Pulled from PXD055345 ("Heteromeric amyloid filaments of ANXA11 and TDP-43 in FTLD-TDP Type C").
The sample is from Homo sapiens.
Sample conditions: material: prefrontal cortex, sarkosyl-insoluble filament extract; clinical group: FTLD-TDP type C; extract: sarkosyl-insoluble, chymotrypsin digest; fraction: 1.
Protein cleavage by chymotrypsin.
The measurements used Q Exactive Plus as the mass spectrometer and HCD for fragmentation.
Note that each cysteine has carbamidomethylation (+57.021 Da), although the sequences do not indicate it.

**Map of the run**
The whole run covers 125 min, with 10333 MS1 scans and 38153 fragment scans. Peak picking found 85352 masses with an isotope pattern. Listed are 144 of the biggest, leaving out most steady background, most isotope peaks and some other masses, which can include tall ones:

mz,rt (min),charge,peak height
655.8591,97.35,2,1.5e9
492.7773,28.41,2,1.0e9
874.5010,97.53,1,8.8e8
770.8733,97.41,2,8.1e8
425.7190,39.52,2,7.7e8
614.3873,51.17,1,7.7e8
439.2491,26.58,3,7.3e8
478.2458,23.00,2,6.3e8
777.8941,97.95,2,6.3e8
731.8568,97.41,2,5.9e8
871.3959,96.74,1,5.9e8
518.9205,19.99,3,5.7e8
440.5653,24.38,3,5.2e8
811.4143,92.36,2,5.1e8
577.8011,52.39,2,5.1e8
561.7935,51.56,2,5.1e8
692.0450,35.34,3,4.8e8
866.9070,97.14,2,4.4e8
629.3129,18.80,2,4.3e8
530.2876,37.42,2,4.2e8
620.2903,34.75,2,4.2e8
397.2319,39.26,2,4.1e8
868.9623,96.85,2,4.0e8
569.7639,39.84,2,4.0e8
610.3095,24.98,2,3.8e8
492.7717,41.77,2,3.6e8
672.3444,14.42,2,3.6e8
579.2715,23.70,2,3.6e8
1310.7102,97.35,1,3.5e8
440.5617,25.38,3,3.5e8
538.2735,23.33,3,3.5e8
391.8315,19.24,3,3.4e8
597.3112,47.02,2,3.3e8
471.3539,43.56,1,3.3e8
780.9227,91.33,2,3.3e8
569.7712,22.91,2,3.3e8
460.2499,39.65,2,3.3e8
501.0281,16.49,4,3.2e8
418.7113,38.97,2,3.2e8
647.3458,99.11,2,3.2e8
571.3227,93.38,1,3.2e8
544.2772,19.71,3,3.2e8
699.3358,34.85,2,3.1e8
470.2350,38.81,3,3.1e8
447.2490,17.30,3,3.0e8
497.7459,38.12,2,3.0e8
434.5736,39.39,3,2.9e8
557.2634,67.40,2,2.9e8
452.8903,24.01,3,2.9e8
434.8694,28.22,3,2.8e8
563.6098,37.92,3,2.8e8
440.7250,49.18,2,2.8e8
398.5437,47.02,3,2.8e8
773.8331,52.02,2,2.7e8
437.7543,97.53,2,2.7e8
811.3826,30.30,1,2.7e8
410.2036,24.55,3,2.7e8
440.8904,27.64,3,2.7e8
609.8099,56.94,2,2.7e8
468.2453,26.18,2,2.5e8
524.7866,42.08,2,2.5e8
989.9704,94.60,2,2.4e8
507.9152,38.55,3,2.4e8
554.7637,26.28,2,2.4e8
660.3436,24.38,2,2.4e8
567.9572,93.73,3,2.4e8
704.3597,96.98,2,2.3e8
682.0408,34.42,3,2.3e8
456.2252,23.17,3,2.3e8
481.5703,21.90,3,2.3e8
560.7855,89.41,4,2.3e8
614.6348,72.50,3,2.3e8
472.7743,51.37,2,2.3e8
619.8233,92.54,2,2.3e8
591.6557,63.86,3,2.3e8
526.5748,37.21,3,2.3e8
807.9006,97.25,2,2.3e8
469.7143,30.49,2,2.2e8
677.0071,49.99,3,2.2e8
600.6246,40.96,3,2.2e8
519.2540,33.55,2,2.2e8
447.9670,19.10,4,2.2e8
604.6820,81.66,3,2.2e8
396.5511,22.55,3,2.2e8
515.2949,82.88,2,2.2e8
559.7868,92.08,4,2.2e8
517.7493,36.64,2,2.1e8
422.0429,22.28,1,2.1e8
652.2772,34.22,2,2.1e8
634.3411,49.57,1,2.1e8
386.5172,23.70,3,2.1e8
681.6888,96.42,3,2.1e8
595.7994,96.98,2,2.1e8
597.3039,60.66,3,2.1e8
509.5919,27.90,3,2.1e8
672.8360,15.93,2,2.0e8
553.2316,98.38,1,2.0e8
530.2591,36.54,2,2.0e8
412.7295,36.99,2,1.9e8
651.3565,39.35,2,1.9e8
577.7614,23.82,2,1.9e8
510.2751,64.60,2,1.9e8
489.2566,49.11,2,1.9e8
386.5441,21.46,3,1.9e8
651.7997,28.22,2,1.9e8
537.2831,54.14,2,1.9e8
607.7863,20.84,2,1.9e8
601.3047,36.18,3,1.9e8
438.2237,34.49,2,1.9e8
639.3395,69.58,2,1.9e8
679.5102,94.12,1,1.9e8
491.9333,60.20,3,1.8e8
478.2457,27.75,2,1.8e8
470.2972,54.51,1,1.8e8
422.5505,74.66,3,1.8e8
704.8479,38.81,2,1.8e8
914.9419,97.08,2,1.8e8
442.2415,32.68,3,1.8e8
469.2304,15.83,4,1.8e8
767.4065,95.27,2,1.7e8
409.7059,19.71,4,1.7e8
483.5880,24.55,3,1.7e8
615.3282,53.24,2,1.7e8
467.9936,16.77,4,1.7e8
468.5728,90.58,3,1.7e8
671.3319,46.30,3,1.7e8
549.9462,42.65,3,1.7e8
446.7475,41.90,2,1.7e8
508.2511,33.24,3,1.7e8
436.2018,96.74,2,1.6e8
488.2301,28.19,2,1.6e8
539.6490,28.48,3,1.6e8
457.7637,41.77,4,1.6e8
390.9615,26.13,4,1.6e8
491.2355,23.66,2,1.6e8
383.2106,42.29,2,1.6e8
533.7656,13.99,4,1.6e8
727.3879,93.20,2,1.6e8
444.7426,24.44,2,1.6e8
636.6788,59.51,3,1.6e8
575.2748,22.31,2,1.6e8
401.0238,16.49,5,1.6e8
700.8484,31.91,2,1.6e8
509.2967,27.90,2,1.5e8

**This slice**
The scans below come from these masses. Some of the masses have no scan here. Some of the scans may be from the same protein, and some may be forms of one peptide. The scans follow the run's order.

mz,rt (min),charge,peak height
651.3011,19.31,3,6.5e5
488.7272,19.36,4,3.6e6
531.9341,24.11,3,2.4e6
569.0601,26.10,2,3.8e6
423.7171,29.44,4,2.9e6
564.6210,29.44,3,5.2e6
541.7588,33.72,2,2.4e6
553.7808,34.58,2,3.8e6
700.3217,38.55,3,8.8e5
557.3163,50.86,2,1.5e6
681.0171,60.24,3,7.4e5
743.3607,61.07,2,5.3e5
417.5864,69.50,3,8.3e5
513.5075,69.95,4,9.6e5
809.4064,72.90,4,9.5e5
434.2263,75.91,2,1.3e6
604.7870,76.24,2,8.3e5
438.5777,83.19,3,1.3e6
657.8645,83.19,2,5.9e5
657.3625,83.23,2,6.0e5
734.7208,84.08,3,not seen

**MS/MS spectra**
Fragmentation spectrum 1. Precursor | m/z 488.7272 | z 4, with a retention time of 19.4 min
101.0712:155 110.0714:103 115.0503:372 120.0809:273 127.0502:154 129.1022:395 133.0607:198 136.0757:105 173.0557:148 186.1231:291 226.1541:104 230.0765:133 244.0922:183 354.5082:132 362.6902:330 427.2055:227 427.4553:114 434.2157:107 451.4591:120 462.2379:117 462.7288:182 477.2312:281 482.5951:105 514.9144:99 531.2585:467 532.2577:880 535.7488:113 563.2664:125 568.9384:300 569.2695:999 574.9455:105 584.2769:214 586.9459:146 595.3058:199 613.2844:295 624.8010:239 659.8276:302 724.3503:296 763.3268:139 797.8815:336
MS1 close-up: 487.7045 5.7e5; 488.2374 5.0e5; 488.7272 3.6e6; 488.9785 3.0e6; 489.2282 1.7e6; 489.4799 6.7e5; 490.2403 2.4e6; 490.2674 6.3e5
First choice: GGDQFEEKHAEERTRY, probability 0.99
From: Solute carrier family 15 member 2 (SLC15A2, Q16348)
Annotation: 101.0712 (imm(Q)), 110.0714 (imm(H)), 115.0503 (b2+), 120.0809 (imm(F)), 136.0757 (imm(Y)), 173.0557 (internal GD), 230.0765 (b3+), 244.0922 (internal DQ), 354.5082 (y8+++), 362.6902 (y5++), 462.7288 (y7++), 531.2585 (y8++), 532.2577 (y12+++), 574.9455 (y13+++), 595.3058 (y9++), 613.2844 (y14+++), 659.8276 (y10++), 724.3503 (y11++), 797.8815 (y12++)

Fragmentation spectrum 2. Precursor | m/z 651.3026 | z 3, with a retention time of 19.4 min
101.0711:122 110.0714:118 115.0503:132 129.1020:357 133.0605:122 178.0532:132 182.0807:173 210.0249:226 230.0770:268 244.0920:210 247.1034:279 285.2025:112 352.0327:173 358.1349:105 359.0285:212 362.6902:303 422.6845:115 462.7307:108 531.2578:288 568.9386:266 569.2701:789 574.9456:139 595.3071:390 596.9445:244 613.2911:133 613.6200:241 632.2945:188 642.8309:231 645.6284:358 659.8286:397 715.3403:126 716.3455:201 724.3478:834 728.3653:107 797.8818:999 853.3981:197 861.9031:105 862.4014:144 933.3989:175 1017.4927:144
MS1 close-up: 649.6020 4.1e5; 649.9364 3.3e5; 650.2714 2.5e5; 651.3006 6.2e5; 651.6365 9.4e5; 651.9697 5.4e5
The same neutral mass as scan 1, in a different charge state and at about the same time. The peaks in common include scan 1's y5++, y7++, y8++, y9++, y10++, y11++, y12++ and y13+++.
First choice: GGDQFEEKHAEERTRY, probability 0.99
From: Solute carrier family 15 member 2 (SLC15A2, Q16348)
Annotation: 101.0711 (imm(Q)), 110.0714 (imm(H)), 115.0503 (b2+), 182.0807 (y1+), 230.0770 (b3+), 244.0920 (internal DQ), 358.1349 (b4+), 362.6902 (y5++), 462.7307 (y7++), 531.2578 (y8++), 574.9456 (y13+++), 595.3071 (y9++), 632.2945 (y15+++), 645.6284 (p-NH3+++), 659.8286 (y10++), 715.3403 (y11-H2O++), 724.3478 (y11++), 797.8818 (y12++), 853.3981 (y13-NH3++)

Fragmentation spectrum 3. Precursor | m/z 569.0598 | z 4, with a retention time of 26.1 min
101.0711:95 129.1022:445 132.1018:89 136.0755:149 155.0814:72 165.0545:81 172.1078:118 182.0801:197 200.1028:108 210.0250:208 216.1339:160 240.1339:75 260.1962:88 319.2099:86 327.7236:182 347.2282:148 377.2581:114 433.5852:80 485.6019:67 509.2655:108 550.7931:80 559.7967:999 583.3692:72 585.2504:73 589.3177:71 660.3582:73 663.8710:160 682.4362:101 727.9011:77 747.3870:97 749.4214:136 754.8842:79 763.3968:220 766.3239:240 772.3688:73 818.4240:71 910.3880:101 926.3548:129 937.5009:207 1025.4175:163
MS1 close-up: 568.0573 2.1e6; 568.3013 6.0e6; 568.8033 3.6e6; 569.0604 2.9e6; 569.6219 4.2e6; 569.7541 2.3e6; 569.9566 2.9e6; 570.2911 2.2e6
First choice: KEKQKQKEEGLQASAEKAEL via the M+1 peak, probability 0.90
From: Ankyrin-2 (ANK2, Q01484)
Annotation: 101.0711 (imm(Q)), 132.1018 (y1+), 240.1339 (b2-H2O+), 485.6019 (b12+++), 589.3177 (y5+), 660.3582 (y6+), 663.8710 (b11++), 727.9011 (b12++), 747.3870 (y7+), 818.4240 (y8+)

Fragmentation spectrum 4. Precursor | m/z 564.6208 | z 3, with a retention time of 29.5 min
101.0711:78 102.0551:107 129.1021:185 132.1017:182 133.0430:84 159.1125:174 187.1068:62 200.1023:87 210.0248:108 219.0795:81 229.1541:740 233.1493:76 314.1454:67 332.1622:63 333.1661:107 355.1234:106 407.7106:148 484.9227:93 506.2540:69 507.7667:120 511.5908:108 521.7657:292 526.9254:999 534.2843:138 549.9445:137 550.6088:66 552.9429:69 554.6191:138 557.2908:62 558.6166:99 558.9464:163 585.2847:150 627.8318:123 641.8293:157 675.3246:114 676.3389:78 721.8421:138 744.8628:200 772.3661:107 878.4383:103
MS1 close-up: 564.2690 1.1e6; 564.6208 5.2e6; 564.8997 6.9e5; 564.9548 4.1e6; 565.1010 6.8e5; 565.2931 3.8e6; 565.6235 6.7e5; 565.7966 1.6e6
First choice: SVRGREESERICTL, probability 0.90
From: Tenascin-R (TNR, Q92752)
Annotation: 102.0551 (imm(E)), 132.1017 (y1+), 133.0430 (imm(C(cam))), 159.1125 (a2+), 187.1068 (b2+), 233.1493 (y2+), 407.7106 (b7++), 558.6166 (p-H2O+++), 558.9464 (p-NH3+++), 585.2847 (b10-NH3++), 641.8293 (b11-NH3++), 675.3246 (y11++), 721.8421 (b12-NH3++), 744.8628 (y12-NH3++), 772.3661 (b13-NH3++), 878.4383 (y7+)

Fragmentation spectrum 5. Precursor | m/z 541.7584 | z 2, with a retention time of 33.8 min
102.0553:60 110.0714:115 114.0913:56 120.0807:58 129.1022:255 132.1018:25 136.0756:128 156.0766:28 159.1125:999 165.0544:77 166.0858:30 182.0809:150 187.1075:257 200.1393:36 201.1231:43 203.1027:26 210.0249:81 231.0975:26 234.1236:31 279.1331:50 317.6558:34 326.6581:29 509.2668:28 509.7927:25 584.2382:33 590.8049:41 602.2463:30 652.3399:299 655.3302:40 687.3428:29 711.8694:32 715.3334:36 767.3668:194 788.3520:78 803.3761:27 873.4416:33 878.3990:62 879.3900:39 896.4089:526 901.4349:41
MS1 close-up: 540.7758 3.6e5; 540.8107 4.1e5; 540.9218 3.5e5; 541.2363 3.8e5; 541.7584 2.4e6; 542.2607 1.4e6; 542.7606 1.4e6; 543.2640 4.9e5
First choice: SVEDSRNLY, probability 0.99
From: Tenascin-R (TNR, Q92752)
Annotation: 102.0553 (imm(E)), 136.0756 (imm(Y)), 159.1125 (a2+), 182.0809 (y1+), 187.1075 (b2+), 652.3399 (y5+), 767.3668 (y6+), 788.3520 (b7+), 873.4416 (a8+), 878.3990 (y7-H2O+), 879.3900 (y7-NH3+), 896.4089 (y7+), 901.4349 (b8+)

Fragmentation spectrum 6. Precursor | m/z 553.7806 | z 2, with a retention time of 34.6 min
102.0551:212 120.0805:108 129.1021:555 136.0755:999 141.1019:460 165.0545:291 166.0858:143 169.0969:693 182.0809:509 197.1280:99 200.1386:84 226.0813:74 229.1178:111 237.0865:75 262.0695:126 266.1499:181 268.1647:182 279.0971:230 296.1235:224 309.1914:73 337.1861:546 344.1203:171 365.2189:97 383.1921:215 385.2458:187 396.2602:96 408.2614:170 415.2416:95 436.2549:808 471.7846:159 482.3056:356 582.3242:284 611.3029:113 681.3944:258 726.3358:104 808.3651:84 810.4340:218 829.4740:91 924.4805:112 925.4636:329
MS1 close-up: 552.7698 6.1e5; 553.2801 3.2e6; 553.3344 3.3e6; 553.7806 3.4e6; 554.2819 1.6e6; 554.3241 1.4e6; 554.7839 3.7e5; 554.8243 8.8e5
First choice: KAPVGEVENY via the M+1 peak, probability 0.99
From: Tenascin-R (TNR, Q92752)
Annotation: 102.0551 (imm(E)), 136.0755 (imm(Y)), 182.0809 (y1+), 200.1386 (b2+), 268.1647 (internal APV), 279.0971 (y2-NH3+), 296.1235 (y2+), 383.1921 (internal PVGE), 396.2602 (b4+), 436.2549 (b5-NH3+), 582.3242 (b6+), 611.3029 (internal PVGEVE), 681.3944 (b7+), 810.4340 (b8+), 924.4805 (b9+)

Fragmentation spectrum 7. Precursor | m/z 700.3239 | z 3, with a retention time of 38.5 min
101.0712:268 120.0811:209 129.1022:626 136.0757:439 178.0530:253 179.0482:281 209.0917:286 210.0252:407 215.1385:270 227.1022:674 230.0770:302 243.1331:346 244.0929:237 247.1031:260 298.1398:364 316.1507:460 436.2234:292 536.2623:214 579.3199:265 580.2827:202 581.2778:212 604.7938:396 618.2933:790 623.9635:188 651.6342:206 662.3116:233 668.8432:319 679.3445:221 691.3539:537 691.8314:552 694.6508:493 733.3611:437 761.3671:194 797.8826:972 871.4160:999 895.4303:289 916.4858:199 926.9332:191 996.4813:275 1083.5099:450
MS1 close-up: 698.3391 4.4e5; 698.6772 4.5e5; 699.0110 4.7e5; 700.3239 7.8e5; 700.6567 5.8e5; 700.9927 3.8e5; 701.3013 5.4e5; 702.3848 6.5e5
Compared with scan 2, this peptide measures about 147.06 Da heavier. The peaks in common include that scan's b3+. Shifted by that mass, divided by the ion's charge: that scan's y5++ to 436.2234 (y6++ here), y7++ to 536.2623 (y8++ here), y8++ to 604.7938 (y9++ here), y9++ to 668.8432 (y10++ here), y10++ to 733.3611 (y11++ here).
First choice: GGDQFEEKHAEERTRYF, probability 0.99
From: Solute carrier family 15 member 2 (SLC15A2, Q16348)
Annotation: 101.0712 (imm(Q)), 120.0811 (imm(F)), 136.0757 (imm(Y)), 230.0770 (b3+), 436.2234 (y6++), 536.2623 (y8++), 604.7938 (y9++), 623.9635 (y14+++), 662.3116 (y15+++), 668.8432 (y10++), 694.6508 (p-NH3+++), 733.3611 (y11++), 797.8826 (y12++), 871.4160 (y13++), 926.9332 (y14-NH3++)

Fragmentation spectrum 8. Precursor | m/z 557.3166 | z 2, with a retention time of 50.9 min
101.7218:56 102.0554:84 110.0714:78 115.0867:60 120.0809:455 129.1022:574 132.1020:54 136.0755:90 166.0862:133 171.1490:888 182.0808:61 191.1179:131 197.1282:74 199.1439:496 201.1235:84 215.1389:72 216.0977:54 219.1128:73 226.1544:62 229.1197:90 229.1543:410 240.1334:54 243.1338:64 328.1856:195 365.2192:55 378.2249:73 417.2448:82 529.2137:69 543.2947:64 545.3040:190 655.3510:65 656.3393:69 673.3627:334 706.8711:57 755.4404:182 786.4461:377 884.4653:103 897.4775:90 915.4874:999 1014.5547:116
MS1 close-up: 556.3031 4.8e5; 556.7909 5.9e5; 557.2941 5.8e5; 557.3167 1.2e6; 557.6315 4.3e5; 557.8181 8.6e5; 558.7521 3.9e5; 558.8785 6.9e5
First choice: VVELQQREL, probability 0.99
From: Mitotic spindle assembly checkpoint protein MAD1 (MAD1L1, Q9Y6D9)
Annotation: 102.0554 (imm(E)), 132.1020 (y1+), 171.1490 (a2+), 199.1439 (b2+), 201.1235 (internal VE-CO), 229.1197 (internal VE), 243.1338 (y2-H2O+), 328.1856 (b3+), 417.2448 (y3+), 545.3040 (y4+), 655.3510 (y5-H2O+), 656.3393 (y5-NH3+), 673.3627 (y5+), 786.4461 (y6+), 897.4775 (y7-H2O+), 915.4874 (y7+), 1014.5547 (y8+)

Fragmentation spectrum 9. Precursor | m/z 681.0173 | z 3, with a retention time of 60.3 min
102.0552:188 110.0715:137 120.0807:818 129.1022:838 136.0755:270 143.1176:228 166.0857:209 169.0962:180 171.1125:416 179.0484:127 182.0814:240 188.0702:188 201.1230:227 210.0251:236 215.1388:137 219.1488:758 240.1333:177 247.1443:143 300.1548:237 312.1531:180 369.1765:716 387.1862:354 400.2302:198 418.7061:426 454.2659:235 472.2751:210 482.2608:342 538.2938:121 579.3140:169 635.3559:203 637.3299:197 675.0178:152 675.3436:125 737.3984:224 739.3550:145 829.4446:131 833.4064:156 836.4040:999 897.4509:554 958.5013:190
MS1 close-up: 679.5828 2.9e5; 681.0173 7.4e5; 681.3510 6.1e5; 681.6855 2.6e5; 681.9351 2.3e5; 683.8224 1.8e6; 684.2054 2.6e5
First choice: FVKVRDTTQEPCGRLSF via the M+1 peak, probability 0.90
From: Ankyrin-2 (ANK2, Q01484)
Annotation: 102.0552 (imm(E)), 120.0807 (imm(F)), 166.0857 (y1+), 201.1230 (internal LS), 219.1488 (a2+), 247.1443 (b2+), 418.7061 (y7++), 538.2938 (b9++), 579.3140 (y5+), 739.3550 (y6+), 829.4446 (b7-NH3+), 833.4064 (y14++), 836.4040 (y7+), 897.4509 (y15++)

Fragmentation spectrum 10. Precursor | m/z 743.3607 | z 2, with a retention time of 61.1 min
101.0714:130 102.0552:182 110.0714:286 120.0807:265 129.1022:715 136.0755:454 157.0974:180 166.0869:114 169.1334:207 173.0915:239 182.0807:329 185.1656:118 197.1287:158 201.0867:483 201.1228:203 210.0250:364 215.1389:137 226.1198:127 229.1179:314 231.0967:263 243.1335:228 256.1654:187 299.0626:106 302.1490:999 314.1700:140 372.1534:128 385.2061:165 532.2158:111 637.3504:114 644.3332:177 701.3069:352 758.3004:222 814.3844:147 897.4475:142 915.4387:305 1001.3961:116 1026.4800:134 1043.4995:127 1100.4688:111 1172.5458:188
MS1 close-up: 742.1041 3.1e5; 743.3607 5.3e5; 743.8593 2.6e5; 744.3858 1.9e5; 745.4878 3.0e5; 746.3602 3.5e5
First choice: AEIEQTITLDHSE, probability 0.90
From: Ankyrin-2 (ANK2, Q01484)
Annotation: 101.0714 (imm(Q)), 102.0552 (imm(E)), 110.0714 (imm(H)), 173.0915 (a2+), 201.0867 (b2+), 314.1700 (b3+), 372.1534 (y3+), 701.3069 (y6+), 814.3844 (y7+), 915.4387 (y8+), 1026.4800 (y9-NH3+), 1043.4995 (y9+), 1172.5458 (y10+)

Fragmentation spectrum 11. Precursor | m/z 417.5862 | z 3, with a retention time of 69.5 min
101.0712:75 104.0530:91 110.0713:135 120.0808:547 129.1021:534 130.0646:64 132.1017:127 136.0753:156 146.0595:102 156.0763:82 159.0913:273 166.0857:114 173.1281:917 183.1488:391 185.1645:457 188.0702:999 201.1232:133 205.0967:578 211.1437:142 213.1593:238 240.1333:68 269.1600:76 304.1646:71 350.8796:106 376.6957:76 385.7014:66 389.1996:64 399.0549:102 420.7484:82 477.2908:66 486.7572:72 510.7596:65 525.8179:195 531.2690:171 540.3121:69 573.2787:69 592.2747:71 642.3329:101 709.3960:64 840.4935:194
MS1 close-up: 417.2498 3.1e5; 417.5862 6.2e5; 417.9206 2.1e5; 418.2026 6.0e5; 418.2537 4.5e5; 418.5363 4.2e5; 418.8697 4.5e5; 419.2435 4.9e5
First choice: SLPITAKVATHL, probability 0.99
From: Tenascin-R (TNR, Q92752)
Annotation: 110.0713 (imm(H)), 132.1017 (y1+), 173.1281 (a2+), 201.1232 (b2+), 269.1600 (y2+), 350.8796 (y10+++), 420.7484 (y8++), 477.2908 (y9++), 525.8179 (y10++), 540.3121 (y5+), 840.4935 (y8+)

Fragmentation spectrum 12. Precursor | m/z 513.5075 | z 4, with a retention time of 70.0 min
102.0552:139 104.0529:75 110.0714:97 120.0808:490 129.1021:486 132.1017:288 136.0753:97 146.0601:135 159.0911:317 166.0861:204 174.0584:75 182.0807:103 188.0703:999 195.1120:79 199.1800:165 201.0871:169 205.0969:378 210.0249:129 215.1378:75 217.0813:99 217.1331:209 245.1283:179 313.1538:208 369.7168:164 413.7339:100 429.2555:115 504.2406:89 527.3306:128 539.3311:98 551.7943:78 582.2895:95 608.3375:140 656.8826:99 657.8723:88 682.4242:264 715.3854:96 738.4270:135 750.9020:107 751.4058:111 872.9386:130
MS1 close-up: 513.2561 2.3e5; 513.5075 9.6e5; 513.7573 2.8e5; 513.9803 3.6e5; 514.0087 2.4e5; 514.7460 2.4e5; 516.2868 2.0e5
First choice: KSTDGSRKELIVDAEDTW via the M+1 peak, probability 0.90
From: Tenascin-R (TNR, Q92752)
Annotation: 102.0552 (imm(E)), 159.0911 (imm(W)), 205.0969 (y1+), 551.7943 (b10++), 582.2895 (b16+++), 608.3375 (b11++), 657.8723 (b12++), 715.3854 (b13++), 750.9020 (b14++), 751.4058 (b14++ 13C), 872.9386 (b16++)

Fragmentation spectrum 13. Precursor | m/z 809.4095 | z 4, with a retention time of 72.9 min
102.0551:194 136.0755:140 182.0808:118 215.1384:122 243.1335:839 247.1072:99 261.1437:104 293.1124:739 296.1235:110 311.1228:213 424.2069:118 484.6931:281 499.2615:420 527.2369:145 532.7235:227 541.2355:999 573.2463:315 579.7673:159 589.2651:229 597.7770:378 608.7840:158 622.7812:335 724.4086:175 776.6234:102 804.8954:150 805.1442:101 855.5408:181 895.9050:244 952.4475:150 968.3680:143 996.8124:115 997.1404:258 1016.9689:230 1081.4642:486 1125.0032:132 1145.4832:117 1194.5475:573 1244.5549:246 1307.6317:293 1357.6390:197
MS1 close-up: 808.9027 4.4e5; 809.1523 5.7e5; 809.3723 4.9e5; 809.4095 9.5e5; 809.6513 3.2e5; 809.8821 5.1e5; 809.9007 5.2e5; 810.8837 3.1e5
First choice: TETETESRERAEELELESEEGATRPKIL via the M+2 peak, probability 0.60
From: Ankyrin-2 (ANK2, Q01484), if the peptide is right
Annotation: 102.0551 (imm(E)), 855.5408 (y8+), 895.9050 (b15++), 952.4475 (b16++), 996.8124 (b26+++), 997.1404 (b26+++ 13C), 1016.9689 (b17++), 1125.0032 (b19++), 1244.5549 (b22-H2O++)

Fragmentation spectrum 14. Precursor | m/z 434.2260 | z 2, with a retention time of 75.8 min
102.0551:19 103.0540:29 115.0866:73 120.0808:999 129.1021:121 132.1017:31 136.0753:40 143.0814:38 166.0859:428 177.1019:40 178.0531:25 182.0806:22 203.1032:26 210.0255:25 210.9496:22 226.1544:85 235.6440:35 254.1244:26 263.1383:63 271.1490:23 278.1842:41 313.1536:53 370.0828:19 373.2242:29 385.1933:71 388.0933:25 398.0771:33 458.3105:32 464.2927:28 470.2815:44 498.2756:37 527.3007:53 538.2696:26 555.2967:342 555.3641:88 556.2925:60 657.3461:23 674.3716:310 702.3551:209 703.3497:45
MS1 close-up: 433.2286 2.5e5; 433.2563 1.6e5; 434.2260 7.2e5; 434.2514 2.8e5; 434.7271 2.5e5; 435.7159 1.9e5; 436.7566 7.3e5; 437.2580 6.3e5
First choice: NRNLGFF, probability 0.99
From: Solute carrier family 15 member 2 (SLC15A2, Q16348)
Annotation: 120.0808 (imm(F)), 166.0859 (y1+), 254.1244 (b2-NH3+), 271.1490 (b2+), 313.1536 (y2+), 385.1933 (b3+), 470.2815 (a4+), 498.2756 (b4+), 527.3007 (a5+), 538.2696 (b5-NH3+), 555.2967 (b5+), 674.3716 (a6+), 702.3551 (b6+)

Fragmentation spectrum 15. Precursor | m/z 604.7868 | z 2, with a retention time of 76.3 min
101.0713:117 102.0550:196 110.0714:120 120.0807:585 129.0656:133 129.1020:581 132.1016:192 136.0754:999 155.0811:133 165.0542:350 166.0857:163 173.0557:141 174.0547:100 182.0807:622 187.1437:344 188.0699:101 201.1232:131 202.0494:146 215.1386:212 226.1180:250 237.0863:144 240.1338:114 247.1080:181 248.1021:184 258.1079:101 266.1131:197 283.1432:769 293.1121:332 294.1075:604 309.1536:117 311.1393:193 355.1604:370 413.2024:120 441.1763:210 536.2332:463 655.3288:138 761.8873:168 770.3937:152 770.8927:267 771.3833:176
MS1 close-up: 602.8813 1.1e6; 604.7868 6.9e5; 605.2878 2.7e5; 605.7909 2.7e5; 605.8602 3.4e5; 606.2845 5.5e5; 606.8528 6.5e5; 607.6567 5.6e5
First choice: TLTDLEPGAEY, probability 0.90
From: Tenascin-R (TNR, Q92752)
Annotation: 102.0550 (imm(E)), 136.0754 (imm(Y)), 182.0807 (y1+), 187.1437 (a2+), 215.1386 (b2+), 226.1180 (internal PGA), 258.1079 (internal GAE), 293.1121 (y2-H2O+), 355.1604 (internal EPGA), 413.2024 (b4-H2O+), 536.2332 (y5+), 655.3288 (b6-H2O+), 770.3937 (b7+)

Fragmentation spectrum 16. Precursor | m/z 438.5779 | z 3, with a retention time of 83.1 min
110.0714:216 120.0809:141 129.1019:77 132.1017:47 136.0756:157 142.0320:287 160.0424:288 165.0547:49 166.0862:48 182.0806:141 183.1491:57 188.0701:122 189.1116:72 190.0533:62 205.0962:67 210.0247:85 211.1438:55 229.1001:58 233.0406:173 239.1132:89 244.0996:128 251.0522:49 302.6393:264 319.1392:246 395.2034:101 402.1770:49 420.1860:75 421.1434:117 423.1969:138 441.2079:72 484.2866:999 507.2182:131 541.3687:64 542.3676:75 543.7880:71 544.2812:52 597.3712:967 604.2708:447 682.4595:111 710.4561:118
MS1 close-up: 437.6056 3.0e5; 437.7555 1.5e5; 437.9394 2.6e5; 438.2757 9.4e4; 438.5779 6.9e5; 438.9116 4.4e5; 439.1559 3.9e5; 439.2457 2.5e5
First choice: RLVDLLPSTHY, probability 0.99
From: Tenascin-R (TNR, Q92752)
Annotation: 110.0714 (imm(H)), 136.0756 (imm(Y)), 182.0806 (y1+), 183.1491 (internal LP-CO), 211.1438 (internal LP), 239.1132 (internal TH), 302.6393 (y5++), 319.1392 (y2+), 402.1770 (y3-H2O+), 420.1860 (y3+), 423.1969 (internal PSTH), 484.2866 (b4+), 507.2182 (y4+), 597.3712 (b5+), 604.2708 (y5+), 682.4595 (a6+), 710.4561 (b6+)

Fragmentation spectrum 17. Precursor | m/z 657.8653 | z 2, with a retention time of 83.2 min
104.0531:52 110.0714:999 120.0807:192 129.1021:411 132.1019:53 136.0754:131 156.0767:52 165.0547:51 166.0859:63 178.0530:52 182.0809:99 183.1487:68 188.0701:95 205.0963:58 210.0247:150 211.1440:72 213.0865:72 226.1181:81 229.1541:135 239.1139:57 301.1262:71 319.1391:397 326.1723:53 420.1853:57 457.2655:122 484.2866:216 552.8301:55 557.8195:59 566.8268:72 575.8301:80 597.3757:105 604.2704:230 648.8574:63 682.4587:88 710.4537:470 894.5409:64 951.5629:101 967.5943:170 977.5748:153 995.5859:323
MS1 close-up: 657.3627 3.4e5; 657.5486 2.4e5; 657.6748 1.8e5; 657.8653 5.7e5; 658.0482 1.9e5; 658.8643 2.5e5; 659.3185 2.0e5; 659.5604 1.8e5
First choice: RLVDLLPSTHY via the M+1 peak, probability 0.99
From: Tenascin-R (TNR, Q92752)
Annotation: 110.0714 (imm(H)), 136.0754 (imm(Y)), 182.0809 (y1+), 183.1487 (internal LP-CO), 211.1440 (internal LP), 239.1139 (internal TH), 301.1262 (y2-H2O+), 319.1391 (y2+), 420.1853 (y3+), 484.2866 (b4+), 557.8195 (b10-H2O++), 566.8268 (b10++), 597.3757 (b5+), 604.2704 (y5+), 682.4587 (a6+), 710.4537 (b6+), 894.5409 (b8+), 967.5943 (a9+), 977.5748 (b9-H2O+), 995.5859 (b9+)

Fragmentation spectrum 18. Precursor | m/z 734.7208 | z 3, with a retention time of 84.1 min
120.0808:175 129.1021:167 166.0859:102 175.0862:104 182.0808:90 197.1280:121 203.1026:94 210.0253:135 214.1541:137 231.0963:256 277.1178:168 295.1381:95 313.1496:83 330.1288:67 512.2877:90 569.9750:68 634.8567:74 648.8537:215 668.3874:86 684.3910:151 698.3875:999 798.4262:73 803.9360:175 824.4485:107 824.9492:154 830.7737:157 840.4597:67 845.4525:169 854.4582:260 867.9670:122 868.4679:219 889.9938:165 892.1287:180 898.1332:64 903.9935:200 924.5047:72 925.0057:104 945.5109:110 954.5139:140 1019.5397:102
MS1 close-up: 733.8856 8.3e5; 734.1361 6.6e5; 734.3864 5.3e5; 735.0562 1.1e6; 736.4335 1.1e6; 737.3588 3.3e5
First choice: RPTQVGRLDSSVVPNTVTEF, probability 0.90
From: Tenascin-R (TNR, Q92752)
Annotation: 120.0808 (imm(F)), 166.0859 (y1+), 197.1280 (internal VP), 203.1026 (internal TE-CO), 231.0963 (internal TE), 277.1178 (y2-H2O+), 295.1381 (internal PNT-H2O), 313.1496 (internal PNT), 512.2877 (b9++), 648.8537 (b12++), 698.3875 (b13++), 803.9360 (b15++), 845.4525 (b16-H2O++), 854.4582 (b16++), 903.9935 (b17++), 945.5109 (b18-H2O++), 954.5139 (b18++)

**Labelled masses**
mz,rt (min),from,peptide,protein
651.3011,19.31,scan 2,GGDQFEEKHAEERTRY,SLC15A2
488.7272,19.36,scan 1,GGDQFEEKHAEERTRY,SLC15A2
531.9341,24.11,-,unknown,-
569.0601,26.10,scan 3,KEKQKQKEEGLQASAEKAEL via the M+1 peak,ANK2
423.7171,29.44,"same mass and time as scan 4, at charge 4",SVRGREESERICTL,TNR
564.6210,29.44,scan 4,SVRGREESERICTL,TNR
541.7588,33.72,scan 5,SVEDSRNLY,TNR
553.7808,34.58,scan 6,KAPVGEVENY via the M+1 peak,TNR
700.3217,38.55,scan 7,GGDQFEEKHAEERTRYF,SLC15A2
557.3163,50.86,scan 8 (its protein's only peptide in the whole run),VVELQQREL,MAD1L1 (rests on one peptide)
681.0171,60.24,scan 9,FVKVRDTTQEPCGRLSF via the M+1 peak,ANK2
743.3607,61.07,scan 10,AEIEQTITLDHSE,ANK2
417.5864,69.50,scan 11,SLPITAKVATHL,TNR
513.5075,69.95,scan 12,KSTDGSRKELIVDAEDTW via the M+1 peak,TNR
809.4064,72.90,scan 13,TETETESRERAEELELESEEGATRPKIL via the M+2 peak (uncertain),"ANK2, if the peptide is right"
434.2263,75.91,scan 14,NRNLGFF,SLC15A2
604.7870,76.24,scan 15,TLTDLEPGAEY,TNR
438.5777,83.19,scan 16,RLVDLLPSTHY,TNR
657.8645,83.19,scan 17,RLVDLLPSTHY via the M+1 peak,TNR
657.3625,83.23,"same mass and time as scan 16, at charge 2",RLVDLLPSTHY,TNR
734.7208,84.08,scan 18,RPTQVGRLDSSVVPNTVTEF,TNR

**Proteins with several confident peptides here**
- Scans 1, 2, 7 and 14: 3 peptides of Solute carrier family 15 member 2 (SLC15A2, Q16348). These scans cover residues 168-184 and 331-337 of its 729 residues.
- Scans 3, 9 and 10: 3 peptides of Ankyrin-2 (ANK2, Q01484). These scans cover residues 1414-1430, 1709-1728 and 3665-3677 of its 3957 residues. Scan 13 may belong here too.
- Scans 4, 5, 6, 11, 12, 15, 16, 17 and 18: 8 peptides of Tenascin-R (TNR, Q92752). These scans cover residues 404-415, 740-750, 899-918, 935-948, 974-983, 1007-1017, 1076-1093 and 1245-1253 of its 1358 residues.